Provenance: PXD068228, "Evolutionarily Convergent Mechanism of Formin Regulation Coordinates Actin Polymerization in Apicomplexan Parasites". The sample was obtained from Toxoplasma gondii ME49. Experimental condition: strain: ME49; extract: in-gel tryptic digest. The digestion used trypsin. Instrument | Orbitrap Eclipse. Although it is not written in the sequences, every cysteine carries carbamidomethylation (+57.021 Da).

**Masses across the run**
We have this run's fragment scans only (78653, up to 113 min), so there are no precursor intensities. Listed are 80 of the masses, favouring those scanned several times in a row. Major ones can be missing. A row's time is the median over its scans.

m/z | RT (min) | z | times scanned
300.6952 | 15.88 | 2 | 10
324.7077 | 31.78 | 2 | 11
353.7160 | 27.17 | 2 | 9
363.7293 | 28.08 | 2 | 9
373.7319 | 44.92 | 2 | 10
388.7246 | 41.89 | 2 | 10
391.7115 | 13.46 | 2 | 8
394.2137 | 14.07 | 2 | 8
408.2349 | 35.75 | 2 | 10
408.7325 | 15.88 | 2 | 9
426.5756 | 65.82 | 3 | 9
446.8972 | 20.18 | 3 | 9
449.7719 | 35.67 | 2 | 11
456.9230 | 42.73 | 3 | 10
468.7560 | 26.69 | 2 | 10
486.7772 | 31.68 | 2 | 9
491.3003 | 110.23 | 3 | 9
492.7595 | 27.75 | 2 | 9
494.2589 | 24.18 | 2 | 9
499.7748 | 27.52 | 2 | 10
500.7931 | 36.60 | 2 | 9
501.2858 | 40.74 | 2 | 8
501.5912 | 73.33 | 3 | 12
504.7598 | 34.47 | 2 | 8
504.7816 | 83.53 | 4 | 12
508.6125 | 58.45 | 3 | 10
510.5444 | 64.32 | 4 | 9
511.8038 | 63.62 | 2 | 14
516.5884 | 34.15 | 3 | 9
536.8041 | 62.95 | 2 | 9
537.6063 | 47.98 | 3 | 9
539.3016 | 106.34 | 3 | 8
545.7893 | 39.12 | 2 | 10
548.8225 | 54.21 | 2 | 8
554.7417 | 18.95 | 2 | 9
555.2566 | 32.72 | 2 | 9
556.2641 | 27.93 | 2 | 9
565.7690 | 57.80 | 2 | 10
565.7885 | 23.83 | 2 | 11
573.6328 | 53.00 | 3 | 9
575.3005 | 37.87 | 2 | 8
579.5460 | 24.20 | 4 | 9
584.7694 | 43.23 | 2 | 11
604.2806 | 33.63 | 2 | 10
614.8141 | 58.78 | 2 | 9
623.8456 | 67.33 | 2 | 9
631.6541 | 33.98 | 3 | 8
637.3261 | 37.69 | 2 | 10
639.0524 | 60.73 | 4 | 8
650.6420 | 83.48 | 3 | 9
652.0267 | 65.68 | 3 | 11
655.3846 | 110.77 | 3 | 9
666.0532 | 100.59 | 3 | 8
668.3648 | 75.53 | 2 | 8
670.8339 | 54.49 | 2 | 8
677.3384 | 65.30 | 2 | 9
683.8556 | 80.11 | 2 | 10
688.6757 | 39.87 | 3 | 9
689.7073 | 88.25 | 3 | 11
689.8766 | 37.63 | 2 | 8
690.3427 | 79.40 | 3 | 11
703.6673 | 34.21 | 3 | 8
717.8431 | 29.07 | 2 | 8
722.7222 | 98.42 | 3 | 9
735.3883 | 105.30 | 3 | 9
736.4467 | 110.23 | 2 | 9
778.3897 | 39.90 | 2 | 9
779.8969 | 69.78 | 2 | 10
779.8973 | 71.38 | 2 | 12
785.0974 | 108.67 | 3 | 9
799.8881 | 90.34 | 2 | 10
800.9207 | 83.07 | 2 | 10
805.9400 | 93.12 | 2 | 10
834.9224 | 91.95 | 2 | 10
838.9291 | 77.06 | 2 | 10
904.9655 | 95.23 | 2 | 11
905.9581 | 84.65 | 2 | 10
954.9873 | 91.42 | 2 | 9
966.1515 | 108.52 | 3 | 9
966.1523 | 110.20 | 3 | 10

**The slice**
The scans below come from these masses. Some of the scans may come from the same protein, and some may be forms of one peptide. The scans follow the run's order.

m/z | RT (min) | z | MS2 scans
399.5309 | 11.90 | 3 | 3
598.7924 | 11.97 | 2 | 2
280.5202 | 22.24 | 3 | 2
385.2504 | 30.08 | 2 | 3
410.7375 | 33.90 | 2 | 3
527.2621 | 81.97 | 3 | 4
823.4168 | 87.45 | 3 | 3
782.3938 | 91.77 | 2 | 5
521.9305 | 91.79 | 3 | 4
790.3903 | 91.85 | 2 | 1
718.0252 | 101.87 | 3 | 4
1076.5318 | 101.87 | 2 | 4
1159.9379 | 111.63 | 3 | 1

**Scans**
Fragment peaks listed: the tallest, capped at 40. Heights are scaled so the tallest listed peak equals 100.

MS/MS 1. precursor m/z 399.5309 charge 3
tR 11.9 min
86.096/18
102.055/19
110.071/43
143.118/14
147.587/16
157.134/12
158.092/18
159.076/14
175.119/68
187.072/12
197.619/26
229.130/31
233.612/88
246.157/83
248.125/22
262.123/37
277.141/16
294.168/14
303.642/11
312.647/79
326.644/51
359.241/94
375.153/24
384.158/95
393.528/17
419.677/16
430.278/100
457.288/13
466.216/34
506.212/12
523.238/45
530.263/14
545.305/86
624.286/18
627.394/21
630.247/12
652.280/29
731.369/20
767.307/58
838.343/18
Fragment ions: 86.096 imm L/I | 102.055 imm E | 110.071 imm H | 147.587 b2²⁺ | 158.092 y1-NH3 | 159.076 GE-CO internal | 175.119 y1 | 187.072 GE internal | 229.130 y2-NH3 | 233.612 b4²⁺ | 246.157 y2 | 262.123 b5²⁺ | 277.141 b2-NH3 | 294.168 b2 | 326.644 b6²⁺ | 359.241 y3 | 375.153 b7-H2O²⁺ | 384.158 b7²⁺ | 393.528 parent-H2O³⁺ | 419.677 b8²⁺ | 430.278 y4 | 466.216 b4 | 506.212 b5-NH3 | 523.238 b5 | 530.263 y10²⁺ | 545.305 y5 | 624.286 a6 | 652.280 b6 | 731.369 y7 | 767.307 b7 | 838.343 b8
Candidate: HRGDGEDALAR
Match confidence: high, 99%
Close rivals: none found

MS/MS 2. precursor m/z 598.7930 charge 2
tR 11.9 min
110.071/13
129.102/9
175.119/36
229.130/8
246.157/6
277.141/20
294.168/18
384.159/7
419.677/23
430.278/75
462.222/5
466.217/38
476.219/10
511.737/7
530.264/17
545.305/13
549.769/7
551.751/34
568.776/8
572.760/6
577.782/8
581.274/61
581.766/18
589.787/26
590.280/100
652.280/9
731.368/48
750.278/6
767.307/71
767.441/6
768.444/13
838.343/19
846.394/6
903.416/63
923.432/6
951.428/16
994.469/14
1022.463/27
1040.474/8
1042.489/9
Same neutral mass as scan 1, in a different charge state and at about the same time. The peaks in common include that scan's b8, b8²⁺, y1, y2, y4, y5, y7 and y10²⁺.
Fragment ions: 110.071 imm H | 175.119 y1 | 229.130 y2-NH3 | 246.157 y2 | 277.141 b2-NH3 | 294.168 b2 | 384.159 b7²⁺ | 419.677 b8²⁺ | 430.278 y4 | 466.217 b4 | 476.219 b9²⁺ | 511.737 b10²⁺ | 530.264 y10²⁺ | 545.305 y5 | 589.787 parent-H2O²⁺ | 590.280 parent-NH3²⁺ | 652.280 b6 | 731.368 y7 | 750.278 b7-NH3 | 767.307 b7 | 838.343 b8 | 846.394 y8 | 903.416 y9 | 923.432 a9 | 951.428 b9 | 994.469 a10 | 1022.463 b10 | 1042.489 y10-NH3
Candidate: HRGDGEDALAR
Match confidence: high, 99%
Close rivals: none found

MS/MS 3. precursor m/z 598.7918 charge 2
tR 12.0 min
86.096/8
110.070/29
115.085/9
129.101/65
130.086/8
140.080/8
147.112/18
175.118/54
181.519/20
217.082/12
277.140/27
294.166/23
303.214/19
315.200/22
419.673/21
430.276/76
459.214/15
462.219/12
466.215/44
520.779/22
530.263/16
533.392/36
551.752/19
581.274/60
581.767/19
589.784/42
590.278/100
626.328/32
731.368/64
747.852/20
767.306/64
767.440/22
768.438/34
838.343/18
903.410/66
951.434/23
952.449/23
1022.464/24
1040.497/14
Same neutral mass as scan 1, at another charge and at about the same time. Recurring here: that scan's b4, b7, b8, b8²⁺, y1, y4, y7 and y10²⁺.
Fragment ions: 86.096 imm L/I | 110.070 imm H | 175.118 y1 | 277.140 b2-NH3 | 294.166 b2 | 419.673 b8²⁺ | 430.276 y4 | 466.215 b4 | 530.263 y10²⁺ | 589.784 parent-H2O²⁺ | 590.278 parent-NH3²⁺ | 731.368 y7 | 767.306 b7 | 838.343 b8 | 903.410 y9 | 951.434 b9 | 1022.464 b10
Candidate: HRGDGEDALAR
Match confidence: high, 99%
Close rivals: none found

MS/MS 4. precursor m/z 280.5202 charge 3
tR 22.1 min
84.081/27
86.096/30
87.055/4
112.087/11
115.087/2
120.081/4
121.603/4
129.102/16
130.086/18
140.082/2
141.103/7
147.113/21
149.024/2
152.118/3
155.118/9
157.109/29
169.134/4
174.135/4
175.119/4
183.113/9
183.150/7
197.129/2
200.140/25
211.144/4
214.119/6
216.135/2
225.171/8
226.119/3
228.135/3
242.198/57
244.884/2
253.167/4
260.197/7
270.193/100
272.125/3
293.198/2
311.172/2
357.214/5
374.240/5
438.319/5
Fragment ions: 84.081 imm K-NH3 | 86.096 imm L/I | 87.055 imm N | 112.087 imm R-NH3 | 129.102 y1-H2O | 130.086 y1-NH3 | 147.113 y1 | 169.134 PV-CO internal | 175.119 b3-H2O²⁺ | 183.150 LP-CO internal | 197.129 PV internal | 200.140 NI-CO internal | 211.144 LP internal | 214.119 VN internal | 228.135 NI internal | 242.198 a2 | 253.167 b2-NH3 | 260.197 y2 | 270.193 b2 | 311.172 PVN internal | 357.214 y3-NH3 | 374.240 y3
Candidate: RLPVNIK
Match confidence: high, 99%
Close rivals: none found

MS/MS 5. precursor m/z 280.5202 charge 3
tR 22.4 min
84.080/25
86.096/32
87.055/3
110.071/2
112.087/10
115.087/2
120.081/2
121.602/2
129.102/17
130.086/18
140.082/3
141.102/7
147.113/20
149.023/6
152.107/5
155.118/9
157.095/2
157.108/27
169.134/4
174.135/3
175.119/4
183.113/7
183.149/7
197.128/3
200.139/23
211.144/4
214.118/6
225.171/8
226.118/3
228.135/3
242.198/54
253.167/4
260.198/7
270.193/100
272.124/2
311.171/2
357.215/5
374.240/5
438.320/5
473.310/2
Same precursor as scan 4 and at about the same time. Recurring here: that scan's b2, y1, y2 and y3.
Fragment ions: 84.080 imm K-NH3 | 86.096 imm L/I | 87.055 imm N | 112.087 imm R-NH3 | 129.102 y1-H2O | 130.086 y1-NH3 | 147.113 y1 | 169.134 PV-CO internal | 175.119 b3-H2O²⁺ | 183.149 LP-CO internal | 197.128 PV internal | 200.139 NI-CO internal | 211.144 LP internal | 214.118 VN internal | 228.135 NI internal | 242.198 a2 | 253.167 b2-NH3 | 260.198 y2 | 270.193 b2 | 311.171 PVN internal | 357.215 y3-NH3 | 374.240 y3 | 473.310 y4
Candidate: RLPVNIK
Match confidence: high, 99%
Close rivals: none found

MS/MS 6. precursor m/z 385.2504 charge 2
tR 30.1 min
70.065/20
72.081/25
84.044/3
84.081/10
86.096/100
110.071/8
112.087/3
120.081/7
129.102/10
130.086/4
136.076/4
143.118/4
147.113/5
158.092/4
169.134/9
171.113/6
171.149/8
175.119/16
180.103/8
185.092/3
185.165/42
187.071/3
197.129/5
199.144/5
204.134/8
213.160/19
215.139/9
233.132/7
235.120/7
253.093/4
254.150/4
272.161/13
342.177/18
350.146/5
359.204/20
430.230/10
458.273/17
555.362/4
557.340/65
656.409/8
Fragment ions: 70.065 imm P | 72.081 imm V | 86.096 imm L/I | 112.087 imm R-NH3 | 158.092 y1-NH3 | 169.134 VP-CO internal | 171.149 VV-CO internal | 175.119 y1 | 185.092 PS internal | 185.165 a2 | 197.129 VP internal | 199.144 VV internal | 213.160 b2 | 342.177 y3-NH3 | 359.204 y3 | 458.273 y4 | 557.340 y5 | 656.409 y6
Candidate: LVVVPSR
Match confidence: high, 99%
Close rivals: none found

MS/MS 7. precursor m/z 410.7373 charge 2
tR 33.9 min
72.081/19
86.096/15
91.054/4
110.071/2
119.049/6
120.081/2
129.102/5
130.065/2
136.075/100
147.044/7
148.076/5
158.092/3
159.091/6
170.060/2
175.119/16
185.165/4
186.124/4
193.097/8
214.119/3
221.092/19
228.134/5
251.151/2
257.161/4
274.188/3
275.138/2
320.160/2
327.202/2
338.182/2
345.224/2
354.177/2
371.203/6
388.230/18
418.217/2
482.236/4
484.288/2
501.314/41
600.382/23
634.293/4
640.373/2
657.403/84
Fragment ions: 72.081 imm V | 86.096 imm L/I | 136.075 imm Y | 158.092 y1-NH3 | 175.119 y1 | 186.124 NV-CO internal | 193.097 a2 | 214.119 NV internal | 221.092 b2 | 228.134 IN internal | 257.161 y2-NH3 | 274.188 y2 | 320.160 b3 | 327.202 VIN internal | 371.203 y3-NH3 | 388.230 y3 | 484.288 y4-NH3 | 501.314 y4 | 600.382 y5 | 640.373 y6-NH3 | 657.403 y6
Candidate: YGVINVR
Match confidence: high, 99%
Close rivals: none found

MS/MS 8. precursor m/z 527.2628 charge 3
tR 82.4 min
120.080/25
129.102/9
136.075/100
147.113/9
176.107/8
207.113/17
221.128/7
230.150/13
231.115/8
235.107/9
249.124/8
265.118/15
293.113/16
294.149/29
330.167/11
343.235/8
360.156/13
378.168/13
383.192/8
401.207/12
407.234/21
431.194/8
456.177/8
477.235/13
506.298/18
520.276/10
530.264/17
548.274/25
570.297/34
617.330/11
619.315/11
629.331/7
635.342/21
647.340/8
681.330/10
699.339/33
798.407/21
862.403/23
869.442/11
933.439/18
Fragment ions: 120.080 imm F | 129.102 y1-H2O | 136.075 imm Y | 147.113 y1 | 207.113 AY-CO internal | 221.128 a2 | 230.150 y2-CH4SO | 231.115 b2-H2O | 235.107 AY internal | 249.124 b2 | 265.118 YE-CO internal | 293.113 YE internal | 294.149 y2 | 330.167 TEV internal | 343.235 y3-CH4SO | 360.156 b3-H2O | 378.168 b3 | 401.207 TEVA internal | 407.234 y3 | 456.177 YEY internal | 477.235 b4 | 506.298 y4-CH4SO | 520.276 a5 | 530.264 b5-H2O | 548.274 b5 | 570.297 y4 | 629.331 b6-H2O | 635.342 y5-CH4SO | 647.340 b6 | 681.330 y5-H2O | 699.339 y5 | 798.407 y6-CH4SO | 862.403 y6 | 869.442 y7-CH4SO | 933.439 y7
Candidate: FTEVAVAYEYLM[+15.9949]K
Match confidence: high, 99%
Close rivals: none found

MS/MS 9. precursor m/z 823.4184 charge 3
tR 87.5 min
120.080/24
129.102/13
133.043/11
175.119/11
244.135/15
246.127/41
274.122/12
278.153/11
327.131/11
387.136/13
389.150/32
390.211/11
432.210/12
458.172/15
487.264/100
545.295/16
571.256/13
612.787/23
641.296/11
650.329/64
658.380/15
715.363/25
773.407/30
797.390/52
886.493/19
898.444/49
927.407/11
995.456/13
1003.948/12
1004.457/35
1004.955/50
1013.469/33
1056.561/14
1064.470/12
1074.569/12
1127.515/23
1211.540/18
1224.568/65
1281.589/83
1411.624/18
Fragment ions: 120.080 imm F | 175.119 y1 | 244.135 y5²⁺ | 327.131 PND internal | 390.211 y4 | 432.210 b4 | 487.264 y5 | 545.295 b5 | 612.787 y11²⁺ | 641.296 y12²⁺ | 650.329 y6 | 658.380 b6 | 773.407 b7 | 797.390 y7 | 886.493 b8 | 898.444 y8 | 995.456 y9-H2O | 1013.469 y9 | 1056.561 b10-H2O | 1074.569 b10 | 1127.515 y10 | 1224.568 y11 | 1281.589 y12
Candidate: TSKDIIDLTSLGPNDTFYPASGR
Match confidence: high, 99%
Close rivals: none found

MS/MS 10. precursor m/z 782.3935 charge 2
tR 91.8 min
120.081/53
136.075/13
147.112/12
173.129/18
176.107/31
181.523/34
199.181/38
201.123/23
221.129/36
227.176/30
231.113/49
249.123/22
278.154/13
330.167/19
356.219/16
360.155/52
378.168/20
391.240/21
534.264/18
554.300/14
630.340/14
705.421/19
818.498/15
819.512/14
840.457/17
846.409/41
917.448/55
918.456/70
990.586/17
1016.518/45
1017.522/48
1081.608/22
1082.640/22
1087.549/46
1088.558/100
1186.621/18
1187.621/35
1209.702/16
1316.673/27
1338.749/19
Against scan 8, the neutral mass is about 15.99 Da lighter. The peaks in common include scan 8's b2, b3 and y1. Shifted by that mass: that scan's y2 to 278.154, y3 to 391.240, y4 to 554.300, y6 to 846.409, y7 to 917.448.
Fragment ions: 120.081 imm F | 136.075 imm Y | 147.112 y1 | 221.129 a2 | 231.113 b2-H2O | 249.123 b2 | 278.154 y2 | 330.167 TEV internal | 360.155 b3-H2O | 378.168 b3 | 391.240 y3 | 554.300 y4 | 846.409 y6 | 917.448 y7 | 1016.518 y8 | 1017.522 y8 isotope | 1087.549 y9 | 1186.621 y10
Candidate: FTEVAVAYEYLMK
Match confidence: high, 99%
Close rivals: none found

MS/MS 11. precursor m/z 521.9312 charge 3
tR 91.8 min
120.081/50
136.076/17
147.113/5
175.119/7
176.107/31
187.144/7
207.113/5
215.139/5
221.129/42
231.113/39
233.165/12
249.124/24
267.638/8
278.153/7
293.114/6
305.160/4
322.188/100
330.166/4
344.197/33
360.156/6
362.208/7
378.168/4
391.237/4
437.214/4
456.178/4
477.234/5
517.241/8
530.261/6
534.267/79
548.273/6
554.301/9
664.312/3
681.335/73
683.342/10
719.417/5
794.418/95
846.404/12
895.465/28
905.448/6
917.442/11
Same neutral mass as scan 10, at another charge and at about the same time. Recurring here: that scan's b2, b3, y1, y2, y3, y4, y6 and y7.
Fragment ions: 120.081 imm F | 136.076 imm Y | 147.113 y1 | 221.129 a2 | 231.113 b2-H2O | 249.124 b2 | 278.153 y2 | 330.166 TEV internal | 360.156 b3-H2O | 378.168 b3 | 391.237 y3 | 456.178 YEY internal | 477.234 b4 | 530.261 b5-H2O | 548.273 b5 | 554.301 y4 | 683.342 y5 | 846.404 y6 | 917.442 y7
Candidate: FTEVAVAYEYLMK
Match confidence: high, 99%
Close rivals: none found
Probable co-eluting peptide: FTLFPDFR [z=2] - 175.119 y1 | 322.188 y2 | 362.208 b3 | 437.214 y3 | 534.267 y4 | 681.335 y5 | 794.418 y6 | 895.465 y7

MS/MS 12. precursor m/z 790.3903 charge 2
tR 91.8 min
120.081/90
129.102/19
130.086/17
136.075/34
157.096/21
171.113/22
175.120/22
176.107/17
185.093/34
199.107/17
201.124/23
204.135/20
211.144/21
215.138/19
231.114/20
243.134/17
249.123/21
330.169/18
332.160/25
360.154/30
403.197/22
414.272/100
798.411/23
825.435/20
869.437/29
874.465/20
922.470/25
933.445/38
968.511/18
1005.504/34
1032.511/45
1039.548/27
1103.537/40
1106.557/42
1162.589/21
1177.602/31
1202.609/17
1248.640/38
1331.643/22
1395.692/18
Relative to scan 10, this peptide measures about 15.99 Da heavier. Shared peaks include that scan's b2. Shifted by that mass: scan 10's y7 to 933.445, y8 to 1032.511, y9 to 1103.537, y10 to 1202.609.
Fragment ions: 120.081 imm F | 129.102 y1-H2O | 130.086 y1-NH3 | 136.075 imm Y | 231.114 b2-H2O | 249.123 b2 | 360.154 b3-H2O | 869.437 y7-CH4SO | 933.445 y7 | 968.511 y8-CH4SO | 1032.511 y8 | 1039.548 y9-CH4SO | 1103.537 y9 | 1202.609 y10 | 1331.643 y11
Candidate: FTEVAVAYEYLM[+15.9949]K
Match confidence: fairly high, 90%
Close rivals: none found
Probable co-eluting peptide: SPFAATMMESLPLGK [z=2] - 185.093 b2 | 204.135 y2 | 332.160 b3 | 403.197 b4 | 414.272 y4 | 874.465 y8 | 1005.504 y9 | 1106.557 y10 | 1395.692 y13

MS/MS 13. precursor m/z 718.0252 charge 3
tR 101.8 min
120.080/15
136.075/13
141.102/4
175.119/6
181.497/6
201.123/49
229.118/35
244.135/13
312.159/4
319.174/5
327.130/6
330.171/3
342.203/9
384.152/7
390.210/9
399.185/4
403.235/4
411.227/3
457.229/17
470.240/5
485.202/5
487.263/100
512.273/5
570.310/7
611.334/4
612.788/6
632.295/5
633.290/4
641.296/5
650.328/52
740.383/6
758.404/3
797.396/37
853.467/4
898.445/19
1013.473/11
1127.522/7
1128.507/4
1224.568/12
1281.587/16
Against scan 9, this peptide measures about 316.18 Da lighter. The peaks in common include that scan's y7, y8, y9, y10, y11, y11²⁺, y12 and y12²⁺. Shifted by that mass: scan 9's b5 to 229.118 (b2 here), b6 to 342.203 (b3 here), b7 to 457.229 (b4 here), b8 to 570.310 (b5 here), b10 to 758.404 (b7 here).
Fragment ions: 120.080 imm F | 136.075 imm Y | 175.119 y1 | 201.123 a2 | 229.118 b2 | 244.135 y5²⁺ | 319.174 y3 | 327.130 PND internal | 342.203 b3 | 384.152 GPND internal | 390.210 y4 | 457.229 b4 | 470.240 y5-NH3 | 487.263 y5 | 570.310 b5 | 612.788 y11²⁺ | 632.295 y12-H2O²⁺ | 641.296 y12²⁺ | 650.328 y6 | 740.383 b7-H2O | 758.404 b7 | 797.396 y7 | 853.467 b8-H2O | 898.445 y8 | 1013.473 y9 | 1127.522 y10 | 1224.568 y11 | 1281.587 y12
Candidate: DIIDLTSLGPNDTFYPASGR
Match confidence: high, 99%
Close rivals: none found

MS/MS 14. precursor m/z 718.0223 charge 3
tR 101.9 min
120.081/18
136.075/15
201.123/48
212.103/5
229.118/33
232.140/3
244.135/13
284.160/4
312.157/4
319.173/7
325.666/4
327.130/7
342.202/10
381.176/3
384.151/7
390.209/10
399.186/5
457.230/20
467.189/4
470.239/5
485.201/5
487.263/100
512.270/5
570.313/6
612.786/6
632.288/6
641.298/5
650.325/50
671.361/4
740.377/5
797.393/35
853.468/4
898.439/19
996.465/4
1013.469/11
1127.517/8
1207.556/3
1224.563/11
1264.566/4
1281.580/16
Same precursor as scan 13 and at about the same time. The peaks in common include scan 13's y7, y8, y9, y10, y11, y11²⁺, y12 and y12²⁺.
Fragment ions: 120.081 imm F | 136.075 imm Y | 201.123 a2 | 212.103 PN internal | 229.118 b2 | 232.140 y2 | 244.135 y5²⁺ | 319.173 y3 | 325.666 y6²⁺ | 327.130 PND internal | 342.202 b3 | 384.151 GPND internal | 390.209 y4 | 457.230 b4 | 470.239 y5-NH3 | 487.263 y5 | 570.313 b5 | 612.786 y11²⁺ | 632.288 y12-H2O²⁺ | 641.298 y12²⁺ | 650.325 y6 | 671.361 b6 | 740.377 b7-H2O | 797.393 y7 | 853.468 b8-H2O | 898.439 y8 | 1013.469 y9 | 1127.517 y10 | 1224.563 y11 | 1264.566 y12-NH3 | 1281.580 y12
Candidate: DIIDLTSLGPNDTFYPASGR
Match confidence: high, 99%
Close rivals: none found

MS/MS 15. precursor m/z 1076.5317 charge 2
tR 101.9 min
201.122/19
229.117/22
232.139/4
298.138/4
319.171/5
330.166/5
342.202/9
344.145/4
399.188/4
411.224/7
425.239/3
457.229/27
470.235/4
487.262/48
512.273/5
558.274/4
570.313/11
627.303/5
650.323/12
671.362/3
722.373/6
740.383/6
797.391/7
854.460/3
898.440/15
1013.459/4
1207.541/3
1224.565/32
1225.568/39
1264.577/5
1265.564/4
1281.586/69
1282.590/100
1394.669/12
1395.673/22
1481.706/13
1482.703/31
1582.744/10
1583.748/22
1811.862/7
Same neutral mass as scan 14, at another charge and at about the same time. Shared peaks include scan 14's y3, y5, y6, y7, y8, y9, y11 and y12.
Fragment ions: 201.122 a2 | 229.117 b2 | 232.139 y2 | 319.171 y3 | 330.166 DLT internal | 342.202 b3 | 457.229 b4 | 470.235 y5-NH3 | 487.262 y5 | 570.313 b5 | 650.323 y6 | 671.362 b6 | 740.383 b7-H2O | 797.391 y7 | 898.440 y8 | 1013.459 y9 | 1207.541 y11-NH3 | 1224.565 y11 | 1225.568 y11 isotope | 1281.586 y12 | 1282.590 y12 isotope | 1394.669 y13 | 1481.706 y14 | 1582.744 y15
Candidate: DIIDLTSLGPNDTFYPASGR
Match confidence: high, 99%
Close rivals: none found

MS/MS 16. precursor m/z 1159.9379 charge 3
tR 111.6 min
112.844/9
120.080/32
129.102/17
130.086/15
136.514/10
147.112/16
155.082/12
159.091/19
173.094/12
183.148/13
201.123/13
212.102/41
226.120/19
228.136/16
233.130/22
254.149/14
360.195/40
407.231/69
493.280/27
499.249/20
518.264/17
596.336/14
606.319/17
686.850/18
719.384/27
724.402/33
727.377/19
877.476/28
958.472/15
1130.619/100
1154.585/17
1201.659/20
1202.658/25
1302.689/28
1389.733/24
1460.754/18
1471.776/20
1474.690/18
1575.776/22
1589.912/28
Fragment ions: 120.080 imm F | 129.102 y1-H2O | 130.086 y1-NH3 | 147.112 y1 | 155.082 PG internal | 201.123 SL internal | 212.102 PN internal | 226.120 QP internal | 228.136 VQ internal | 254.149 PGV internal | 407.231 y3 | 493.280 PNPIA internal | 518.264 y4-NH3 | 606.319 y5 | 686.850 y14-NH3²⁺ | 727.377 b7 | 877.476 y8 | 1130.619 y11 | 1154.585 b12-H2O | 1201.659 y12 | 1202.658 y12 isotope | 1302.689 y13 | 1389.733 y14 | 1460.754 y15
Candidate: SFPNPIASLSSAAEVQAFLSASTAPGVSALAQPYK
Match confidence: fairly high, 90%
Close rivals: none found

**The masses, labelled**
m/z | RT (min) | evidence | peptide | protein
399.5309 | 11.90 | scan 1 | HRGDGEDALAR | DnaJ domain-containing protein (A0A125YZM0)
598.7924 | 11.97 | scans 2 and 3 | HRGDGEDALAR | DnaJ domain-containing protein (A0A125YZM0)
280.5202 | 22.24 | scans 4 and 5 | RLPVNIK | DnaJ domain-containing protein (A0A125YZM0)
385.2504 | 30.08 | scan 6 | LVVVPSR | DnaJ domain-containing protein (A0A125YZM0)
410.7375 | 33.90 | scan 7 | YGVINVR | DnaJ domain-containing protein (A0A125YZM0)
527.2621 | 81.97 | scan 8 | FTEVAVAYEYLM[+15.9949]K | DnaJ domain-containing protein (A0A125YZM0)
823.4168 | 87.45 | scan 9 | TSKDIIDLTSLGPNDTFYPASGR | DnaJ domain-containing protein (A0A125YZM0)
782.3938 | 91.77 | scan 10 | FTEVAVAYEYLMK | DnaJ domain-containing protein (A0A125YZM0)
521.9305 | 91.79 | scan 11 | FTEVAVAYEYLMK | DnaJ domain-containing protein (A0A125YZM0)
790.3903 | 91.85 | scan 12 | FTEVAVAYEYLM[+15.9949]K | DnaJ domain-containing protein (A0A125YZM0)
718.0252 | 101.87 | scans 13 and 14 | DIIDLTSLGPNDTFYPASGR | DnaJ domain-containing protein (A0A125YZM0)
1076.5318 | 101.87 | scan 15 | DIIDLTSLGPNDTFYPASGR | DnaJ domain-containing protein (A0A125YZM0)
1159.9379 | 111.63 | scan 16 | SFPNPIASLSSAAEVQAFLSASTAPGVSALAQPYK | DnaJ domain-containing protein (A0A125YZM0)

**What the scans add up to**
- Scans 1, 2, 3, 4, 5, 6, 7, 8, 9, 10, 11, 12, 13, 14, 15 and 16: 8 peptides of DnaJ domain-containing protein (TGME49_232050, A0A125YZM0). These scans cover residues 244-256, 273-306, 341-347, 355-361 and 396-437 of its 869 residues.